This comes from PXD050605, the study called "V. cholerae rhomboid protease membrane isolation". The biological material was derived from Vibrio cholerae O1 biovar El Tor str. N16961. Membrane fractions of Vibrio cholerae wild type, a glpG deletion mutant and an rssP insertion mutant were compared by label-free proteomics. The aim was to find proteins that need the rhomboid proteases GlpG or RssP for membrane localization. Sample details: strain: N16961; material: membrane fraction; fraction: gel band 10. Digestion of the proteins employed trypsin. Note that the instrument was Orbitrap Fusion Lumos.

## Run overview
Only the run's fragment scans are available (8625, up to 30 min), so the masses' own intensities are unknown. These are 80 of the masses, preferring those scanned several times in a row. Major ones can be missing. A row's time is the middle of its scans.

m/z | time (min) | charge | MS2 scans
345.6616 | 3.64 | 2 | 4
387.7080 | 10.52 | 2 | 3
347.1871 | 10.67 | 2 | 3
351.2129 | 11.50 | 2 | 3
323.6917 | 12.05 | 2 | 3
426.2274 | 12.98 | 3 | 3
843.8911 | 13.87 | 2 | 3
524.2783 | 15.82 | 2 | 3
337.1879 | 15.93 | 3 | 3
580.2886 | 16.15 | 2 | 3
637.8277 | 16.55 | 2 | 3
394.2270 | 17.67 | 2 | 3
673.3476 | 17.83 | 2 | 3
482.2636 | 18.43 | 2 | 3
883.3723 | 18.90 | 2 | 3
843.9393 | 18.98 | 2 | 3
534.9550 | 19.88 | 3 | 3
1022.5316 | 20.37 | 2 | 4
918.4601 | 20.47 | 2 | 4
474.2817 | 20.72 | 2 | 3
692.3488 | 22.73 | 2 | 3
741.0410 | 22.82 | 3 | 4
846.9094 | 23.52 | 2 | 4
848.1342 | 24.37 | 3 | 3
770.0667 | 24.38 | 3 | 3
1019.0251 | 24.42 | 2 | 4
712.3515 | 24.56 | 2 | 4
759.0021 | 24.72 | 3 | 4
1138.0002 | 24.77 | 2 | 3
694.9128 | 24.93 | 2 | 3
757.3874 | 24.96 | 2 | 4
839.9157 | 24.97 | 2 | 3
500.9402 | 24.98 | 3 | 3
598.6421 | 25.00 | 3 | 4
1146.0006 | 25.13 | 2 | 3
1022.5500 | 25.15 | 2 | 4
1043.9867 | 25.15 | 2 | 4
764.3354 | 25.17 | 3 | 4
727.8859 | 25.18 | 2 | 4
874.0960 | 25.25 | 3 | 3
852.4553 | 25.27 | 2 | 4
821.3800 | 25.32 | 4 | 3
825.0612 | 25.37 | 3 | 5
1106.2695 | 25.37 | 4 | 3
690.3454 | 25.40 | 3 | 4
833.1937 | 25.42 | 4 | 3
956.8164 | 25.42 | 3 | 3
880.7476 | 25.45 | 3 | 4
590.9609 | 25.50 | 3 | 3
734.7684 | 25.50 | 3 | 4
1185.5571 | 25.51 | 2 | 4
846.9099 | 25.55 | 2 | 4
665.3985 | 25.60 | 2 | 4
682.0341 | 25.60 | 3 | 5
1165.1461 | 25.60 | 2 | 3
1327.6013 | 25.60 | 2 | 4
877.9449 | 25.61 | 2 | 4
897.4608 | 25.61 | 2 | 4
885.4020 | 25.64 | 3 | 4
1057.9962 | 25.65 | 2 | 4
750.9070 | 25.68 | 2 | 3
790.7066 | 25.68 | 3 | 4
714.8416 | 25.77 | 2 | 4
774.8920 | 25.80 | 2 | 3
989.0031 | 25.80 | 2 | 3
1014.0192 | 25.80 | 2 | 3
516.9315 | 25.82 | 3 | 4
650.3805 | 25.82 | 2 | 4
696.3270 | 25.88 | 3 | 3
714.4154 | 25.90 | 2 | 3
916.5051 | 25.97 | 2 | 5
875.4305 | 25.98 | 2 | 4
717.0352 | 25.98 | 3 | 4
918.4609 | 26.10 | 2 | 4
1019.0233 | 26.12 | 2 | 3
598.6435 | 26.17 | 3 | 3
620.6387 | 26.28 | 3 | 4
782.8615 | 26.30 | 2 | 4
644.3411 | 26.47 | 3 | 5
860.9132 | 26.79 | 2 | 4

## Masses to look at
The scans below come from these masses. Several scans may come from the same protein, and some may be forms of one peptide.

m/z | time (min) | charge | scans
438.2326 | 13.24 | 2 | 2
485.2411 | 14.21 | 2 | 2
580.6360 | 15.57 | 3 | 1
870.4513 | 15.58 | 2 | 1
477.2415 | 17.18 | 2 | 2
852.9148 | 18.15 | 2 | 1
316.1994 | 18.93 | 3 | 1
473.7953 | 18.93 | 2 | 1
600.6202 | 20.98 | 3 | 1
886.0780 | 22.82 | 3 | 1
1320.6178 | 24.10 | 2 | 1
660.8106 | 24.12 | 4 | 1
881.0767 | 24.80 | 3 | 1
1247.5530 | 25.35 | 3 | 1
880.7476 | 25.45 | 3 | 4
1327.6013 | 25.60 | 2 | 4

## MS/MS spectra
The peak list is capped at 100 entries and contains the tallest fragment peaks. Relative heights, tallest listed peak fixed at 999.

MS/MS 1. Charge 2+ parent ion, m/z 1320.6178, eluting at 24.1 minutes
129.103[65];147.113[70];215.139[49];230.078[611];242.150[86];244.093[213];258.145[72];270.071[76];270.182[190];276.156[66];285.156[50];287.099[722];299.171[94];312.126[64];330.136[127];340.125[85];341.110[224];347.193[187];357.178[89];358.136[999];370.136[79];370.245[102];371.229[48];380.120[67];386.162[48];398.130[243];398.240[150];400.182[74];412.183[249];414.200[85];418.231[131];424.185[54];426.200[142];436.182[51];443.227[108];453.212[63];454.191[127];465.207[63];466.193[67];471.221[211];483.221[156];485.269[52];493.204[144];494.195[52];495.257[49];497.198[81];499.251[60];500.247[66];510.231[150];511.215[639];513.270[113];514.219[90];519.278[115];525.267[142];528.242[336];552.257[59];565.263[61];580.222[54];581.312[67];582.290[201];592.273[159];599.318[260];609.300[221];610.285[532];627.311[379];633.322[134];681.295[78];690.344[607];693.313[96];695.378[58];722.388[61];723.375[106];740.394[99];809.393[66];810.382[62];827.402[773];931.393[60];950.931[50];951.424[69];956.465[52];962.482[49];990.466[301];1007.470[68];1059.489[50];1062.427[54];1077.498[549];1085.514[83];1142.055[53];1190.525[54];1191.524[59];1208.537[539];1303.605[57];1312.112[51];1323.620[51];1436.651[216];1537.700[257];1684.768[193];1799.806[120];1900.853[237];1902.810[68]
Assigned peaks: y1 = 147.113; y2 = 276.156; y3 = 347.193; y4 = 418.231; y5 = 519.278; y6 = 633.322; y7 = 690.344; y8 = 827.402; y9 = 990.466; y10 = 1077.498; y11 = 1208.537; y13 = 1436.651; y14 = 1537.700; y15 = 1684.768; y16 = 1799.806; y17 = 1900.853; y17++ = 950.931; y18++ = 1007.470; y20++ = 1085.514; y21++ = 1142.055; b2 = 230.078; b3 = 287.099; b4 = 358.136; b5 = 471.221; b6 = 528.242; b7 = 627.311; b8 = 740.394; b10 = 956.465; y1-H2O = 129.103; y2-H2O = 258.145; y8-H2O = 809.393; y8-NH3 = 810.382; y10-H2O = 1059.489; y11-H2O = 1190.525; y12-H2O = 1303.605; b3-NH3 = 270.071; b4-H2O = 340.125; b4-NH3 = 341.110; b5-H2O = 453.212; b5-NH3 = 454.191; b6-H2O = 510.231; b6-NH3 = 511.215; b7-H2O = 609.300; b7-NH3 = 610.285; b8-H2O = 722.388; b8-NH3 = 723.375; a5 = 443.227; a6 = 500.247; a7 = 599.318; precursor-NH3++ = 1312.112; internal-IT = 215.139; internal-GAL = 242.150; internal-DGA = 244.093; internal-LGV = 270.182; internal-GALG = 299.171; internal-DGAL = 357.178; internal-GVIT = 371.229; y17++ M+1 = 951.424; y11-H2O M+1 = 1191.524
Suggested sequence: NDGALGVITDFTDIMSYHGNTAAEK, 99%
From: Outer membrane protein U (ompU, P0C6Q6)

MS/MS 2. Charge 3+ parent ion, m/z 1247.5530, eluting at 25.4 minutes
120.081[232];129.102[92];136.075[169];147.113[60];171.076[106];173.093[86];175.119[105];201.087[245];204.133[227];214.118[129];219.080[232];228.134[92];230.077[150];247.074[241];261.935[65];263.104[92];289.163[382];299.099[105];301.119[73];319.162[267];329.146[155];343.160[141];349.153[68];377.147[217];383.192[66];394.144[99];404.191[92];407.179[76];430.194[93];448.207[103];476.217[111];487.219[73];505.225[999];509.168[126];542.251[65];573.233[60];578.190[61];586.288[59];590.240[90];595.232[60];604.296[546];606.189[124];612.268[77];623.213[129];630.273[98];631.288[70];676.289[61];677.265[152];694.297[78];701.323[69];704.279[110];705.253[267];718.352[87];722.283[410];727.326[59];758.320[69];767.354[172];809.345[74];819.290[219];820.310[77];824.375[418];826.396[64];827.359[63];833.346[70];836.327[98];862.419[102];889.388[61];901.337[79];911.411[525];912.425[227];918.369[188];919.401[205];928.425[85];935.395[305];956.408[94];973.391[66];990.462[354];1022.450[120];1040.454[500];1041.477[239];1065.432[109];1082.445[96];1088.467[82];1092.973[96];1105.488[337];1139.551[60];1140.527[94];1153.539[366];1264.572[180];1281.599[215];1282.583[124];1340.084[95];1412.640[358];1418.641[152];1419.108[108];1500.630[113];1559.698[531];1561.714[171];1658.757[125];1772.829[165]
Assigned peaks: y1 = 175.119; y2 = 289.163; y3 = 404.191; y6 = 718.352; y9 = 990.462; y10 = 1105.488; y14++ = 767.354; y15++ = 824.375; y24++ = 1340.084; b2 = 201.087; b6 = 630.273; y5-H2O = 586.288; y6-NH3 = 701.323; y9-NH3++ = 487.219; y10-NH3 = 1088.467; b6-H2O = 612.268; b8-NH3 = 889.388; b13-NH3 = 1412.640; a2 = 173.093; internal-GVG = 214.118; internal-IND = 343.160; internal-INDS = 430.194; imm F = 120.081; imm Y = 136.075
Suggested sequence: AEINDSLYGVGFYEGEFTTNDQGKN[+0.9840]ASNNSLDNR, 90%
From: Outer membrane protein U (ompU, P0C6Q6)

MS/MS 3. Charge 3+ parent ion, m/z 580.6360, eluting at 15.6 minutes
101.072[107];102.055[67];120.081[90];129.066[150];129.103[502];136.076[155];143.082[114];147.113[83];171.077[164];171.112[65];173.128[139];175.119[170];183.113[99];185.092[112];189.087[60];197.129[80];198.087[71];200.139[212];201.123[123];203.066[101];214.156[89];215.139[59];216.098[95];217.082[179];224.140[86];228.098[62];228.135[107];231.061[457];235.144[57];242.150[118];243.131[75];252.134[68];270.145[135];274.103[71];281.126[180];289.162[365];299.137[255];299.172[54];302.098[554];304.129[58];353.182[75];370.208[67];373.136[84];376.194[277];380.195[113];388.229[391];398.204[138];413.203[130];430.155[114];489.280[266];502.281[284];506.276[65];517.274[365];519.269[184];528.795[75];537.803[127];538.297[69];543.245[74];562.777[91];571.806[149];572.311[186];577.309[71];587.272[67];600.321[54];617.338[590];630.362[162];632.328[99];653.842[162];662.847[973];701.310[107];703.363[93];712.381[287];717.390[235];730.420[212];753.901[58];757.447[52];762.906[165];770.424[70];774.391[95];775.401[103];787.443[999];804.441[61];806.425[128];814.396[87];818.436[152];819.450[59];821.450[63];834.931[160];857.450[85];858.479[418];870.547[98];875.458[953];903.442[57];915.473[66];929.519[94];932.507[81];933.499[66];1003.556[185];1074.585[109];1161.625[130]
Assigned peaks: y1 = 175.119; y3 = 289.162; y4 = 388.229; y5 = 517.274; y6 = 630.362; y7 = 717.390; y8 = 818.436; y9 = 875.458; y10 = 1003.556; y10++ = 502.281; y11 = 1074.585; y11++ = 537.803; y12 = 1161.625; y13++ = 662.847; y14++ = 712.381; y15++ = 762.906; y16++ = 806.425; y17++ = 834.931; b2 = 129.066; b3 = 216.098; y9-H2O = 857.450; y11-H2O++ = 528.795; y12-H2O++ = 572.311; y13-H2O++ = 653.842; y15-H2O++ = 753.901; b3-H2O = 198.087; b4-H2O = 299.137; b5-H2O = 398.204; b17-H2O++ = 774.391; a2 = 101.072; internal-ST-H2O = 171.077; internal-TV-CO = 173.128; internal-TV-H2O = 183.113; internal-ST = 189.087; internal-AK = 200.139; internal-TV = 201.123; imm E = 102.055; imm Y = 136.076
Suggested sequence: AGSTVYSAKGTSLEVGGR, 99%
From: Outer membrane protein U (ompU, P0C6Q6)
Looks chimeric with: DDAAGLQISNR (2+, m/z 580.29): b2 = 231.061; b3 = 302.098; b4 = 373.136; y3 = 376.194; b5 = 430.155; y4 = 489.280; b6 = 543.245; y5 = 617.338; y6 = 730.420; y7 = 787.443; y8 = 858.479; y9 = 929.519

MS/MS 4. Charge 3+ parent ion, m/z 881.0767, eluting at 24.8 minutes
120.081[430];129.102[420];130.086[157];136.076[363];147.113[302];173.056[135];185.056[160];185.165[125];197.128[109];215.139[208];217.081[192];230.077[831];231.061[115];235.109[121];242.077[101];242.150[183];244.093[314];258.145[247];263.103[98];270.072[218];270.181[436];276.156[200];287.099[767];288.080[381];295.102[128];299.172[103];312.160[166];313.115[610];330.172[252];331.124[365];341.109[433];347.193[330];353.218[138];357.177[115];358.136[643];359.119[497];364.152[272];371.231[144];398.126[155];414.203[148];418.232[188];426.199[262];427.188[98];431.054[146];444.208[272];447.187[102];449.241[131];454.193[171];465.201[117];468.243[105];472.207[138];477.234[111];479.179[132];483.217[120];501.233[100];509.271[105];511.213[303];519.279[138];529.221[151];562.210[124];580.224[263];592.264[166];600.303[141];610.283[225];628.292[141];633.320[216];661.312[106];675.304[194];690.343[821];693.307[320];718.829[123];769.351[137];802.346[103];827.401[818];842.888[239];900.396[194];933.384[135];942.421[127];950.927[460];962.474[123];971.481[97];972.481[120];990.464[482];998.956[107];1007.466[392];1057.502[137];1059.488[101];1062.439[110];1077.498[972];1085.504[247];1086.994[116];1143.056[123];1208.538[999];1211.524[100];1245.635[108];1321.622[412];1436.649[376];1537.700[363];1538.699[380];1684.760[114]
Relative to scan 1, this peptide measures about 0.99 Da heavier. Shared peaks include that scan's y10, y11, y13, y14, y15, y17++, y18++ and y20++. Shifted by that mass: scan 1's b2 to 231.061, b3 to 288.080, b4 to 359.119, b5 to 472.207, b6 to 529.221.
Assigned peaks: y1 = 147.113; y2 = 276.156; y3 = 347.193; y4 = 418.232; y5 = 519.279; y6 = 633.320; y7 = 690.343; y8 = 827.401; y8++ = 414.203; y9 = 990.464; y10 = 1077.498; y11 = 1208.538; y12 = 1321.622; y12++ = 661.312; y13 = 1436.649; y13++ = 718.829; y14 = 1537.700; y14++ = 769.351; y15 = 1684.760; y15++ = 842.888; y16++ = 900.396; y17++ = 950.927; y18++ = 1007.466; y20++ = 1085.504; b2 = 231.061; b3 = 288.080; b4 = 359.119; b5 = 472.207; b6 = 529.221; b7 = 628.292; y1-H2O = 129.102; y1-NH3 = 130.086; y2-H2O = 258.145; y3-NH3 = 330.172; y10-H2O = 1059.488; y17-NH3++ = 942.421; y18-NH3++ = 998.956; b3-H2O = 270.072; b4-H2O = 341.109; b5-H2O = 454.193; b6-H2O = 511.213; b7-H2O = 610.283; a4 = 331.124; a5 = 444.208; a6 = 501.233; a7 = 600.303; internal-DG = 173.056; internal-IT-H2O = 197.128; internal-IT = 215.139; internal-TD = 217.081; internal-DF-CO = 235.109; internal-GAL = 242.150; internal-DGA = 244.093; internal-DF = 263.103; internal-LGV = 270.181; internal-GALG = 299.172; internal-DGAL = 357.177; internal-TDF = 364.152; internal-GVIT = 371.231; internal-TDFT = 465.201; internal-ITDF = 477.234; internal-DFTD = 479.179; imm F = 120.081; imm Y = 136.076; y14 M+1 = 1538.699
Suggested sequence: N[+0.9840]DGALGVITDFTDIMSYHGNTAAEK, 90%
From: Outer membrane protein U (ompU, P0C6Q6)

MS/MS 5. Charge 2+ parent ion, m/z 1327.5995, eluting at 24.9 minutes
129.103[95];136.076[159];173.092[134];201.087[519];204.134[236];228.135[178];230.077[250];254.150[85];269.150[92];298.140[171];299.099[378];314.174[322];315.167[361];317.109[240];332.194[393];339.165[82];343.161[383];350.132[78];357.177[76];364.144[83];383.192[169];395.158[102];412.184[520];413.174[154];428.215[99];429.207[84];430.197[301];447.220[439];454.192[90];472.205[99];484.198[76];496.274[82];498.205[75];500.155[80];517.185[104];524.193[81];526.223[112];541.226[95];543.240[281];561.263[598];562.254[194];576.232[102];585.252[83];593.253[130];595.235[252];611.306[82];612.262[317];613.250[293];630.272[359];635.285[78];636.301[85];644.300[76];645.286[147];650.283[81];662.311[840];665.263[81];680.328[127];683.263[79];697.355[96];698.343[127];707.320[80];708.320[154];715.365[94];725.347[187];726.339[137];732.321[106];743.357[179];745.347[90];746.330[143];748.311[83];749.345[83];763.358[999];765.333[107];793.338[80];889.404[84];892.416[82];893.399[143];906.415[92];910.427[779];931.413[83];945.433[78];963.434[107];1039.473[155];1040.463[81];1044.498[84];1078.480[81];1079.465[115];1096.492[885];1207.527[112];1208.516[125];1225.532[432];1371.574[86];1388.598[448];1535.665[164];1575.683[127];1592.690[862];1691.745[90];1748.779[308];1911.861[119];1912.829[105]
Assigned peaks: y2 = 204.134; y3 = 332.194; y4 = 447.220; y5 = 561.263; y6 = 662.311; y7 = 763.358; y8 = 910.427; y9 = 1039.473; y10 = 1096.492; y11 = 1225.532; y12 = 1388.598; y13 = 1535.665; y14 = 1592.690; y15 = 1691.745; y16 = 1748.779; b2 = 201.087; b3 = 314.174; b4 = 428.215; b5 = 543.240; b6 = 630.272; b7 = 743.357; b8 = 906.415; b9 = 963.434; y1-H2O = 129.103; y3-NH3 = 315.167; y4-H2O = 429.207; y4-NH3 = 430.197; y6-H2O = 644.300; y6-NH3 = 645.286; y7-H2O = 745.347; y7-NH3 = 746.330; y8-H2O = 892.416; y8-NH3 = 893.399; y10-H2O = 1078.480; y10-NH3 = 1079.465; y11-H2O = 1207.527; y11-NH3 = 1208.516; y12-NH3 = 1371.574; b6-H2O = 612.262; b6-NH3 = 613.250; b7-H2O = 725.347; b9-H2O = 945.433; b10-H2O = 1044.498; a2 = 173.092; a7 = 715.365; internal-IN = 228.135; internal-ND = 230.077; internal-NDS-H2O = 299.099; internal-NDS = 317.109; internal-EIN-H2O = 339.165; internal-IND = 343.161; internal-EIN = 357.177; internal-EIND = 472.205; imm Y = 136.076
Suggested sequence: AEINDSLYGVGFYEGEFTTNDQGK, 99%
From: Outer membrane protein U (ompU, P0C6Q6)

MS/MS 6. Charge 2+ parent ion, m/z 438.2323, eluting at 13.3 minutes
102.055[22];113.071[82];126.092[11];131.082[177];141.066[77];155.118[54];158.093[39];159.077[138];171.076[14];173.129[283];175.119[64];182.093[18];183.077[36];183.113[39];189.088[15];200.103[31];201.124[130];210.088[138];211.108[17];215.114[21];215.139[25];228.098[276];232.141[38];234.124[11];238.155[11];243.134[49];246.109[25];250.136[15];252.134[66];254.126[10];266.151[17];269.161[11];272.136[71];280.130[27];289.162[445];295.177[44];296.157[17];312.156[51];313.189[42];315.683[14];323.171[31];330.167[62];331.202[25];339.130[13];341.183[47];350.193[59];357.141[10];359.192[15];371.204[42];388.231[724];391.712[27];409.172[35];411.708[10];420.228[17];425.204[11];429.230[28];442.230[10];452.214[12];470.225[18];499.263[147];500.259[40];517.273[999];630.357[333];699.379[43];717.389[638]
Compared with scan 3, this peptide measures about 864.44 Da lighter. Shared peaks include scan 3's y1, y3, y4, y5, y6 and y7.
Assigned peaks: y1 = 175.119; y2 = 232.141; y3 = 289.162; y4 = 388.231; y5 = 517.273; y6 = 630.357; y6++ = 315.683; y7 = 717.389; b2 = 159.077; b3 = 246.109; b4 = 359.192; y1-NH3 = 158.093; y2-NH3 = 215.114; y3-NH3 = 272.136; y4-NH3 = 371.204; y5-H2O = 499.263; y5-H2O++ = 250.136; y7-H2O = 699.379; y7-H2O++ = 350.193; b2-H2O = 141.066; b3-H2O = 228.098; b4-H2O = 341.183; b5-H2O = 470.225; a2 = 131.082; precursor-H2O++ = 429.230; internal-TS-H2O = 171.076; internal-SL-CO = 173.129; internal-SL-H2O = 183.113; internal-TS = 189.088; internal-SL = 201.124; internal-LE-CO = 215.139; internal-LE = 243.134; internal-SLE-H2O = 312.156; internal-SLE = 330.167; imm E = 102.055
Suggested sequence: GTSLEVGGR, 99%
From: Outer membrane protein U (ompU, P0C6Q6)

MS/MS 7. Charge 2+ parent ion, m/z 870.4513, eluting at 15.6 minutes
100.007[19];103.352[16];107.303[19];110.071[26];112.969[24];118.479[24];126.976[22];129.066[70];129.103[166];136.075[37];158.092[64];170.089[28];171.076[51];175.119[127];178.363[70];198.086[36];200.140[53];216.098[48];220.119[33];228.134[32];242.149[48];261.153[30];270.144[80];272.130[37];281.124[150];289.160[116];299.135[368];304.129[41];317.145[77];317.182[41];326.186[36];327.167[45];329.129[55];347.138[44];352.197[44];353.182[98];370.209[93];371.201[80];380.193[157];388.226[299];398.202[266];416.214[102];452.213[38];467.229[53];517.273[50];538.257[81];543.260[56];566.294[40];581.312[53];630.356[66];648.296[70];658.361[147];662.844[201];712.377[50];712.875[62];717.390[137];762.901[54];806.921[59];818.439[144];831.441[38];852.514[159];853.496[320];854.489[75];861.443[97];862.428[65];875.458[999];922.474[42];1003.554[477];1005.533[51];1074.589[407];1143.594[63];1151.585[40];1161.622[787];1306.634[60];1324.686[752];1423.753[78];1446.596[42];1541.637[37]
The same neutral mass as scan 3, at another charge and at about the same time. Shared peaks include that scan's y8, y9, y10, y11, y12, y13++, y14++ and y15++.
Assigned peaks: y1 = 175.119; y3 = 289.160; y4 = 388.226; y5 = 517.273; y6 = 630.356; y7 = 717.390; y8 = 818.439; y9 = 875.458; y10 = 1003.554; y11 = 1074.589; y12 = 1161.622; y12++ = 581.312; y13 = 1324.686; y13++ = 662.844; y14 = 1423.753; y14++ = 712.377; y15++ = 762.901; b2 = 129.066; b3 = 216.098; b4 = 317.145; b5 = 416.214; y1-NH3 = 158.092; y4-NH3 = 371.201; b3-H2O = 198.086; b4-H2O = 299.135; b5-H2O = 398.202; b7-H2O = 648.296; precursor-H2O++ = 861.443; internal-AK = 200.140; imm Y = 136.075; y14++ M+1 = 712.875
Suggested sequence: AGSTVYSAKGTSLEVGGR, 99%
From: Outer membrane protein U (ompU, P0C6Q6)

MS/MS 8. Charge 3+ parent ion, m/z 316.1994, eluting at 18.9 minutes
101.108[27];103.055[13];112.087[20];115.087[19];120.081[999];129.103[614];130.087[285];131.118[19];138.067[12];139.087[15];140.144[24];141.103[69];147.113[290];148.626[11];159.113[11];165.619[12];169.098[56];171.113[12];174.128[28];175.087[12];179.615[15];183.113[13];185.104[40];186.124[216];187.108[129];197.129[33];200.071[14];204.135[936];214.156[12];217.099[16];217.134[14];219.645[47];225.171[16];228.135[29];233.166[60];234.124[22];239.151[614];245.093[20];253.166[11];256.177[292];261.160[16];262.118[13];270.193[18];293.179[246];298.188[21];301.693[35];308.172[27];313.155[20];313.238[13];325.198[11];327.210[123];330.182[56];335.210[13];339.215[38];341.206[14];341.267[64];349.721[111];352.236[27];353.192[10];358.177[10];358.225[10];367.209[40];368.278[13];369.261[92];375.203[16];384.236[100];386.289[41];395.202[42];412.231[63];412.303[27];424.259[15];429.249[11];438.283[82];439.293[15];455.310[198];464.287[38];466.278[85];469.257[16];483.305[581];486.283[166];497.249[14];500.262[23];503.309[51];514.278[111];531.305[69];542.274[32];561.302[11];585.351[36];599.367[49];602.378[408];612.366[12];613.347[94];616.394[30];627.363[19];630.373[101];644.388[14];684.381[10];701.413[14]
Assigned peaks: y1 = 147.113; y2 = 204.135; y3++ = 159.113; y4 = 464.287; y7++ = 424.259; b2 = 256.177; b3 = 369.261; b4 = 483.305; b5 = 630.373; y1-H2O = 129.103; y1-NH3 = 130.087; y2-H2O = 186.124; y2-NH3 = 187.108; y5-NH3 = 561.302; b2-NH3 = 239.151; b2-NH3++ = 120.081; b3-NH3 = 352.236; b4-NH3 = 466.278; b5-H2O = 612.366; b5-NH3 = 613.347; a3 = 341.267; a4 = 455.310; a5 = 602.378; internal-LG = 171.113; internal-LN = 228.135; internal-FL-CO = 233.166; internal-NF-CO = 234.124; internal-FL = 261.160; internal-NF = 262.118; internal-RL = 270.193; internal-LNF = 375.203; internal-RLN = 384.236; internal-RLNF = 531.305; imm K = 101.108; imm R-NH3 = 112.087
Suggested sequence: VRLNFLGK, 99%
From: Outer membrane protein U (ompU, P0C6Q6)

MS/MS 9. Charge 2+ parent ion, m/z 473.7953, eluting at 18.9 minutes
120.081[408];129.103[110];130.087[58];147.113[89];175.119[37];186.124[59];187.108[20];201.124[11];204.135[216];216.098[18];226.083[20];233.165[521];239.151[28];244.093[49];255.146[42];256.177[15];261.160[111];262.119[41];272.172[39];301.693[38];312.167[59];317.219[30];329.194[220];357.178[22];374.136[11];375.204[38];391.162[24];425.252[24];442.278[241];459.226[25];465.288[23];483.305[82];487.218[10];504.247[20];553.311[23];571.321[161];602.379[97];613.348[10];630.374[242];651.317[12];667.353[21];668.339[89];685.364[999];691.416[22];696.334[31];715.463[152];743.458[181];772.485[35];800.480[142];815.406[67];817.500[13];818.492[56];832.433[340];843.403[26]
The same neutral mass as scan 8, at another charge and at about the same time. The peaks in common include scan 8's b2, b4, b5, y1 and y2.
Assigned peaks: y1 = 147.113; y2 = 204.135; y3 = 317.219; y6 = 691.416; b2 = 256.177; b4 = 483.305; b5 = 630.374; b6 = 743.458; b7 = 800.480; y1-H2O = 129.103; y1-NH3 = 130.087; y2-H2O = 186.124; y2-NH3 = 187.108; b2-NH3 = 239.151; b5-NH3 = 613.348; a5 = 602.379; a6 = 715.463; a7 = 772.485; precursor-NH3++ = 465.288; internal-LNF = 375.204; imm F = 120.081
Suggested sequence: VRLNFLGK, 99%
From: Outer membrane protein U (ompU, P0C6Q6)

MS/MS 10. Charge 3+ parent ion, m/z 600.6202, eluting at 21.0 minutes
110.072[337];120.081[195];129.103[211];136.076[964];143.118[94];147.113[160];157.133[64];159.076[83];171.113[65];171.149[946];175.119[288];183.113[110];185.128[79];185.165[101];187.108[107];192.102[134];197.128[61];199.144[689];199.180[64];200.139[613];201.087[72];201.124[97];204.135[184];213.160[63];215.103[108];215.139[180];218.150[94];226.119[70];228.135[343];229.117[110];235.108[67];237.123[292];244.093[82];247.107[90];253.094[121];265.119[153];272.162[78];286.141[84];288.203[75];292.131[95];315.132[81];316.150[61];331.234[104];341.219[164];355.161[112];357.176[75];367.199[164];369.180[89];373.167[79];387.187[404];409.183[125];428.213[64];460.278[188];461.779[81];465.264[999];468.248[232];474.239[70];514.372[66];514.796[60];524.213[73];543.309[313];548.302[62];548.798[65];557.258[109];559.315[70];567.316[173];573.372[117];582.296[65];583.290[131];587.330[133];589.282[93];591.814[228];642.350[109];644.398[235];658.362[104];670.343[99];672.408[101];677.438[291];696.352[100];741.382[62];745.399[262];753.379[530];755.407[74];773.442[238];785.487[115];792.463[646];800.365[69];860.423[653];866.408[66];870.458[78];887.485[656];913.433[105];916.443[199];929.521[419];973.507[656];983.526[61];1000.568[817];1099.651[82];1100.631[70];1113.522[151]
Assigned peaks: y1 = 147.113; y2 = 204.135; y3 = 367.199; y4 = 468.248; y5 = 567.316; y6 = 696.352; y7 = 753.379; y8 = 916.443; b2 = 265.119; y1-H2O = 129.103; y2-NH3 = 187.108; y11-H2O = 1113.522; b2-H2O = 247.107; b9-H2O = 866.408; a2 = 237.123; imm Y = 136.076
Suggested sequence: YTYAGIGGTYGEVTYGK, 99%
From: Outer membrane protein U (ompU, P0C6Q6)
Looks chimeric with: NLLDSALNGQR (2+, m/z 600.82): y1 = 175.119; b2 = 228.135; b3 = 341.219; y4 = 474.239; y5 = 587.330; y6 = 658.362; y7 = 745.399; y8 = 860.423; y9 = 973.507

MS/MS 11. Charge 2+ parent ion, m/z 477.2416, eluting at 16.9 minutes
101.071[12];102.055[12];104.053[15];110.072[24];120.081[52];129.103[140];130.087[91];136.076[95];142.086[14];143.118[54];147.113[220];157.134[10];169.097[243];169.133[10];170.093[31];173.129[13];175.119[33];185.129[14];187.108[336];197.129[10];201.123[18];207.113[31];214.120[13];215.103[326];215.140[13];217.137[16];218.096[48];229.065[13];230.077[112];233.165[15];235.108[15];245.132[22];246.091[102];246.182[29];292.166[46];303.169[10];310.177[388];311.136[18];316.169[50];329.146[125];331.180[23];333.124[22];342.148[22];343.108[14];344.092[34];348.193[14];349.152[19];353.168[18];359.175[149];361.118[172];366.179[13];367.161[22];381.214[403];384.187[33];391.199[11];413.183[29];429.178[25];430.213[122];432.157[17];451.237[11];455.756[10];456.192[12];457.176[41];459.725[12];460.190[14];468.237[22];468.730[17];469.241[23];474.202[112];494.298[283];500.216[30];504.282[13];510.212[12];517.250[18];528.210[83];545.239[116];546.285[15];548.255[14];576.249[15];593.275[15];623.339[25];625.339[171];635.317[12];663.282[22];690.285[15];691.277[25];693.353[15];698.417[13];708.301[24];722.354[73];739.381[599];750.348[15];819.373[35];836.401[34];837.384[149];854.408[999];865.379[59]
Assigned peaks: y1 = 147.113; y2 = 310.177; y3 = 381.214; y4 = 494.298; y5 = 625.339; y6 = 739.381; y7 = 854.408; b2 = 215.103; b3 = 329.146; b4 = 460.190; y1-H2O = 129.103; y1-NH3 = 130.087; y2-H2O = 292.166; y6-NH3 = 722.354; y7-H2O = 836.401; y7-NH3 = 837.384; b3-H2O = 311.136; a2 = 187.108; precursor-H2O++ = 468.237; precursor-NH3++ = 468.730; internal-LA-CO = 157.134; internal-LA = 185.129; internal-AY-CO = 207.113; internal-ML-CO = 217.137; internal-NM-CO = 218.096; internal-DN = 230.077; internal-AY = 235.108; internal-ML = 245.132; internal-NM = 246.091; internal-MLA = 316.169; internal-LAY = 348.193; internal-NML = 359.175; internal-DNM = 361.118; internal-NMLA = 430.213; internal-DNML = 474.202; imm M = 104.053; imm Y = 136.076
Suggested sequence: VDNMLAYK, 99%
From: Outer membrane protein U (ompU, P0C6Q6)

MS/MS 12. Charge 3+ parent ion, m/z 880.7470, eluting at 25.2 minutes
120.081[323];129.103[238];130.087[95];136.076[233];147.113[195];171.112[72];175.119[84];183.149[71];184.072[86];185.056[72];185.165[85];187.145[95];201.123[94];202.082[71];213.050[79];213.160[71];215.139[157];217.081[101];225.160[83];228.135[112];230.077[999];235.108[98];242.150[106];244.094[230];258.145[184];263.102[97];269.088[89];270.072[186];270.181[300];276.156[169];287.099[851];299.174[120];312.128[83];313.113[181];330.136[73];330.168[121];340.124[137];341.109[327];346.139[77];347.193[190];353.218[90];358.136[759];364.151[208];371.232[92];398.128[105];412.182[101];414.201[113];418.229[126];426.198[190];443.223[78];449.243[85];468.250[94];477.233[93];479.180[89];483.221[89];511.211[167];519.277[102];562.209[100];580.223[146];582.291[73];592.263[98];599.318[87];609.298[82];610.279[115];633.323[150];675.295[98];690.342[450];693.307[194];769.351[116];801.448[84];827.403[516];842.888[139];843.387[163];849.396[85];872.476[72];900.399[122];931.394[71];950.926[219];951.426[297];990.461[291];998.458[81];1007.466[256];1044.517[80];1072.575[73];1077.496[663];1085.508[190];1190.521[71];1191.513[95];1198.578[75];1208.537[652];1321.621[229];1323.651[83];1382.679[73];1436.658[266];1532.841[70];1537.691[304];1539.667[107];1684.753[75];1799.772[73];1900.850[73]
Same neutral mass as scan 1, in a different charge state. Shared peaks include that scan's y13, y14, y15, y16, y17, y17++, y18++ and y20++.
Assigned peaks: y1 = 147.113; y2 = 276.156; y3 = 347.193; y4 = 418.229; y5 = 519.277; y6 = 633.323; y7 = 690.342; y8 = 827.403; y8++ = 414.201; y9 = 990.461; y10 = 1077.496; y11 = 1208.537; y12 = 1321.621; y13 = 1436.658; y14 = 1537.691; y14++ = 769.351; y15 = 1684.753; y15++ = 842.888; y16 = 1799.772; y16++ = 900.399; y17 = 1900.850; y17++ = 950.926; y18++ = 1007.466; y20++ = 1085.508; b2 = 230.077; b3 = 287.099; b4 = 358.136; y1-H2O = 129.103; y1-NH3 = 130.087; y2-H2O = 258.145; y3-NH3 = 330.168; y11-H2O = 1190.521; y11-NH3 = 1191.513; y18-H2O++ = 998.458; b2-NH3 = 213.050; b3-H2O = 269.088; b3-NH3 = 270.072; b4-H2O = 340.124; b4-NH3 = 341.109; b6-NH3 = 511.211; b7-H2O = 609.298; b7-NH3 = 610.279; a2 = 202.082; internal-LG = 171.112; internal-VI-CO = 185.165; internal-IT-CO = 187.145; internal-VI = 213.160; internal-IT = 215.139; internal-TD = 217.081; internal-DF-CO = 235.108; internal-GAL = 242.150; internal-DGA = 244.094; internal-DF = 263.102; internal-LGV = 270.181; internal-GALG = 299.174; internal-TDF-H2O = 346.139; internal-TDF = 364.151; internal-GVIT = 371.232; internal-ITDF = 477.233; internal-DFTD = 479.180; imm F = 120.081; imm Y = 136.076; y15++ M+1 = 843.387; y17++ M+1 = 951.426
Suggested sequence: NDGALGVITDFTDIMSYHGNTAAEK, 99%
From: Outer membrane protein U (ompU, P0C6Q6)

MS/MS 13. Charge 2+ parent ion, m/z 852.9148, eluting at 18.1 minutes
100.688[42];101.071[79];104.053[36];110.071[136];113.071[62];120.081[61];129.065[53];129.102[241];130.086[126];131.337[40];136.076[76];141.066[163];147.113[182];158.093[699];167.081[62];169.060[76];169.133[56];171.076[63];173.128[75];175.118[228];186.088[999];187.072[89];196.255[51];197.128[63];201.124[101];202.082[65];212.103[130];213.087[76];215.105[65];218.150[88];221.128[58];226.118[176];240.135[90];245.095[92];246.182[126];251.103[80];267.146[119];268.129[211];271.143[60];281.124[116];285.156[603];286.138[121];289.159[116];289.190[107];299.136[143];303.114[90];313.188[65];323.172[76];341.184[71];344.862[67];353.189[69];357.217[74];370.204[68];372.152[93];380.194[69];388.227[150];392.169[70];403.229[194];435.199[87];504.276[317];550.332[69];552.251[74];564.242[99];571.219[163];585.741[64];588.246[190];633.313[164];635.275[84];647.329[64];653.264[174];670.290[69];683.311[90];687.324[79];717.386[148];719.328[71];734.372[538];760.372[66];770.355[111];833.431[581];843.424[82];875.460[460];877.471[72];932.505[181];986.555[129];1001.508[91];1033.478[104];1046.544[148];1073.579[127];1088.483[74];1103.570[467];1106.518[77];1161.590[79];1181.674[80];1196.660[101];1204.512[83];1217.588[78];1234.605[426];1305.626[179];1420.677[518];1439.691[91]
Assigned peaks: y1 = 147.113; y2 = 218.150; y3 = 289.190; y4 = 403.229; y5 = 504.276; y6 = 633.313; y7 = 734.372; y8 = 833.431; y9 = 932.505; y10 = 1046.544; y11 = 1103.570; y12 = 1234.605; y13 = 1305.626; y14 = 1420.677; y15++ = 760.372; b2 = 186.088; b3 = 285.156; y1-H2O = 129.102; y1-NH3 = 130.086; y2-NH3 = 201.124; y12-NH3 = 1217.588; b2-NH3 = 169.060; b3-H2O = 267.146; b3-NH3 = 268.129; a2 = 158.093; internal-DA = 187.072; internal-AVD = 286.138; internal-MGN = 303.114; internal-NVV = 313.188; imm M = 104.053
Suggested sequence: NAVDAMGNVVTETNAAK, 99%
From: Outer membrane protein U (ompU, P0C6Q6)

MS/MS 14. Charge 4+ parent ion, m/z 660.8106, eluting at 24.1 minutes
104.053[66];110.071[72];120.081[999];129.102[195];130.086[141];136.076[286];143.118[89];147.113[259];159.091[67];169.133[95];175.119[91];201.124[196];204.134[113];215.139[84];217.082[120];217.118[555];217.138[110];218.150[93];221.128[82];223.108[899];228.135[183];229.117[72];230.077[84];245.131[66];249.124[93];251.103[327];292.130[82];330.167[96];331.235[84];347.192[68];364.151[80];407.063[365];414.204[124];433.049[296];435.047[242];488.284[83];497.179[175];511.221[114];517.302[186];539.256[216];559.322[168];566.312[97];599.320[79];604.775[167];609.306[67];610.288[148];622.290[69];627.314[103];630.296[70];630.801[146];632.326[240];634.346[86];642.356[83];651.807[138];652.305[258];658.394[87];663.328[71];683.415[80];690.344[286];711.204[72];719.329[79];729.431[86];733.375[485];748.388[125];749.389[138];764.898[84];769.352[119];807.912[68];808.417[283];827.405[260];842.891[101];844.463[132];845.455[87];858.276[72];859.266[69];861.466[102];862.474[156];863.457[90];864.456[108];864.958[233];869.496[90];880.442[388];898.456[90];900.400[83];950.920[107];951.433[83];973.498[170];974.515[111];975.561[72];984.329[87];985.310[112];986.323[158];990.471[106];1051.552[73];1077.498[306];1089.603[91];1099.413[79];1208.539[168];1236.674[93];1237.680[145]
Same neutral mass as scan 12, in a different charge state. Shared peaks include that scan's y8++, y9, y10, y11, y14++, y15++, y16++ and y17++.
Assigned peaks: y1 = 147.113; y3 = 347.192; y7 = 690.344; y8 = 827.405; y8++ = 414.204; y9 = 990.471; y10 = 1077.498; y10++ = 539.256; y11 = 1208.539; y11++ = 604.775; y14++ = 769.352; y15++ = 842.891; y16++ = 900.400; y17++ = 950.920; b2 = 230.077; b7 = 627.314; y1-H2O = 129.102; y1-NH3 = 130.086; y3-NH3 = 330.167; y12-H2O++ = 652.305; b6-NH3 = 511.221; b7-H2O = 609.306; b7-NH3 = 610.288; a7 = 599.320; internal-TDF = 364.151; imm M = 104.053; imm H = 110.071; imm F = 120.081; imm Y = 136.076
Suggested sequence: NDGALGVITDFTDIMSYHGNTAAEK, 99%
From: Outer membrane protein U (ompU, P0C6Q6)

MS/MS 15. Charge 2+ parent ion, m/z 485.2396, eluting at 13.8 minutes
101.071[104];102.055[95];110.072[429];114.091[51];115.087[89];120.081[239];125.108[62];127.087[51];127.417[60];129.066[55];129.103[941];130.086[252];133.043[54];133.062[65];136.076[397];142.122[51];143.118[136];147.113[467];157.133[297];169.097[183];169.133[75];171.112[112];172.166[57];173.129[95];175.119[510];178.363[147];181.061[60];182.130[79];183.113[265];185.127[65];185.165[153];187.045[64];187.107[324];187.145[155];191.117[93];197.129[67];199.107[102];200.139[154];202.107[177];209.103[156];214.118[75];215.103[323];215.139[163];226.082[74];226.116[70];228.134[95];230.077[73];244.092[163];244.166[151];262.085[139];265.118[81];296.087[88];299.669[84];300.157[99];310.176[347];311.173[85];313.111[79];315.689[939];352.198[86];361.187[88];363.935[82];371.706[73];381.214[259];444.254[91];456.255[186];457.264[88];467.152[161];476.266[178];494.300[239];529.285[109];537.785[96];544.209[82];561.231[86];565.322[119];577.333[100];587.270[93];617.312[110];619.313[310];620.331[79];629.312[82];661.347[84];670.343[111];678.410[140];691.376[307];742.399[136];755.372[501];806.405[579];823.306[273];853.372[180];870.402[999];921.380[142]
Relative to scan 11, the neutral mass is about 16.00 Da heavier. Shared peaks include scan 11's b2, y1, y2, y3 and y4. Moved by the same mass: that scan's y6 to 755.372, y7 to 870.402.
Assigned peaks: y1 = 147.113; y2 = 310.176; y3 = 381.214; y4 = 494.300; y6 = 755.372; y7 = 870.402; b2 = 215.103; y1-H2O = 129.103; y1-NH3 = 130.086; y5-CH4SO = 577.333; y6-CH4SO = 691.376; y7-CH4SO = 806.405; y7-NH3 = 853.372; a2 = 187.107; imm Y = 136.076
Suggested sequence: VDNM[+15.9949]LAYK, 99%
From: Outer membrane protein U (ompU, P0C6Q6)

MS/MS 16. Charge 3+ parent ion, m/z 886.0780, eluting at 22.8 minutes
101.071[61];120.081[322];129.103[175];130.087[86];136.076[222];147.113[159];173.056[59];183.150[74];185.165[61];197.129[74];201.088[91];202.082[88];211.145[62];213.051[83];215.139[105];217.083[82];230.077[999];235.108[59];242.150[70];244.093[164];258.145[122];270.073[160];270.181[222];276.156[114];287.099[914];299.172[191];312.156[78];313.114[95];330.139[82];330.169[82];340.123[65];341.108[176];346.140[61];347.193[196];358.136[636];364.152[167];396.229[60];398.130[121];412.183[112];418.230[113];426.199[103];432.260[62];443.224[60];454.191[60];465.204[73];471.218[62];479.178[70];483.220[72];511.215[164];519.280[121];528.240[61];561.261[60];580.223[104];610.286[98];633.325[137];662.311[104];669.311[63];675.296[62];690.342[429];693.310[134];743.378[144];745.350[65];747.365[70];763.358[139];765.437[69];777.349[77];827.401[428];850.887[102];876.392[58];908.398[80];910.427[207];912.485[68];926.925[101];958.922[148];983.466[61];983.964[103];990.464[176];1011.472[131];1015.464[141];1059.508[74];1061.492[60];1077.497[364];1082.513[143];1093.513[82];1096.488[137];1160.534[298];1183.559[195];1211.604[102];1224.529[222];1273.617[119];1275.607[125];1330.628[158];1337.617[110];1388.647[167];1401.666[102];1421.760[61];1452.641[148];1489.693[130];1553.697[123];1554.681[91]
Against scan 1, the neutral mass is about 15.99 Da heavier. The peaks in common include scan 1's y3, y4, y5, y6, y7, y8, y9 and y10. Moved by the same mass, divided by the ion's charge: that scan's y11 to 1224.529, y13 to 1452.641, y14 to 1553.697, y17++ to 958.922, y18++ to 1015.464.
Assigned peaks: y1 = 147.113; y2 = 276.156; y3 = 347.193; y4 = 418.230; y5 = 519.280; y6 = 633.325; y7 = 690.342; y8 = 827.401; y9 = 990.464; y10 = 1077.497; y11 = 1224.529; y12 = 1337.617; y12++ = 669.311; y13 = 1452.641; y14 = 1553.697; y14++ = 777.349; y15++ = 850.887; y16++ = 908.398; y17++ = 958.922; y18++ = 1015.464; y20++ = 1093.513; b2 = 230.077; b3 = 287.099; b4 = 358.136; b5 = 471.218; b6 = 528.240; y1-H2O = 129.103; y1-NH3 = 130.087; y2-H2O = 258.145; y3-NH3 = 330.169; y11-CH4SO = 1160.534; y12-CH4SO = 1273.617; y13-CH4SO = 1388.647; y14-CH4SO = 1489.693; y14-CH4SO++ = 745.350; y17-CH4SO++ = 926.925; y18-CH4SO++ = 983.466; b2-NH3 = 213.051; b3-NH3 = 270.073; b4-H2O = 340.123; b4-NH3 = 341.108; b5-NH3 = 454.191; b6-NH3 = 511.215; b7-NH3 = 610.286; a2 = 202.082; a4 = 330.139; a5 = 443.224; internal-DG = 173.056; internal-IT-H2O = 197.129; internal-AE = 201.088; internal-IT = 215.139; internal-TD = 217.083; internal-GAL = 242.150; internal-DGA = 244.093; internal-LGV = 270.181; internal-TDF-H2O = 346.140; internal-TDF = 364.152; internal-DFTD = 479.178; imm F = 120.081; imm Y = 136.076; y18-CH4SO++ M+1 = 983.964
Suggested sequence: NDGALGVITDFTDIM[+15.9949]SYHGNTAAEK, 99%
From: Outer membrane protein U (ompU, P0C6Q6)
Looks chimeric with: LGQAAFTATYNNAETAK (2+, m/z 885.94): b3 = 299.172; y7 = 747.365; y8 = 910.427; y9 = 1011.472; y10 = 1082.513; y11 = 1183.559; y12 = 1330.628; y13 = 1401.666

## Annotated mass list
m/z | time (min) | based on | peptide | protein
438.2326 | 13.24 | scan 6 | GTSLEVGGR | ompU
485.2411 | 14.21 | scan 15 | VDNM[+15.9949]LAYK | ompU
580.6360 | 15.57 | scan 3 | AGSTVYSAKGTSLEVGGR | ompU
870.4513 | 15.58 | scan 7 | AGSTVYSAKGTSLEVGGR | ompU
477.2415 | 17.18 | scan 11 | VDNMLAYK | ompU
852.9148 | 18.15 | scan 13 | NAVDAMGNVVTETNAAK | ompU
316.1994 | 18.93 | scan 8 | VRLNFLGK | ompU
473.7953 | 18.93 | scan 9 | VRLNFLGK | ompU
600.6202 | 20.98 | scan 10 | YTYAGIGGTYGEVTYGK | ompU
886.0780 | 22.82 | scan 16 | NDGALGVITDFTDIM[+15.9949]SYHGNTAAEK | ompU
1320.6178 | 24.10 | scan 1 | NDGALGVITDFTDIMSYHGNTAAEK | ompU
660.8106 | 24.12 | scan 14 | NDGALGVITDFTDIMSYHGNTAAEK | ompU
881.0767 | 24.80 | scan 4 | N[+0.9840]DGALGVITDFTDIMSYHGNTAAEK | ompU
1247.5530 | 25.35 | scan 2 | AEINDSLYGVGFYEGEFTTNDQGKN[+0.9840]ASNNSLDNR | ompU
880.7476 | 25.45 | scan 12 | NDGALGVITDFTDIMSYHGNTAAEK | ompU
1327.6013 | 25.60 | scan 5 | AEINDSLYGVGFYEGEFTTNDQGK | ompU

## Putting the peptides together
- Scans 1, 2, 3, 4, 5, 6, 7, 8, 9, 10, 11, 12, 13, 14, 15 and 16: 9 peptides of Outer membrane protein U (ompU, P0C6Q6). These scans cover residues 31-48, 66-149, 156-163 and 181-197 of its 341 residues.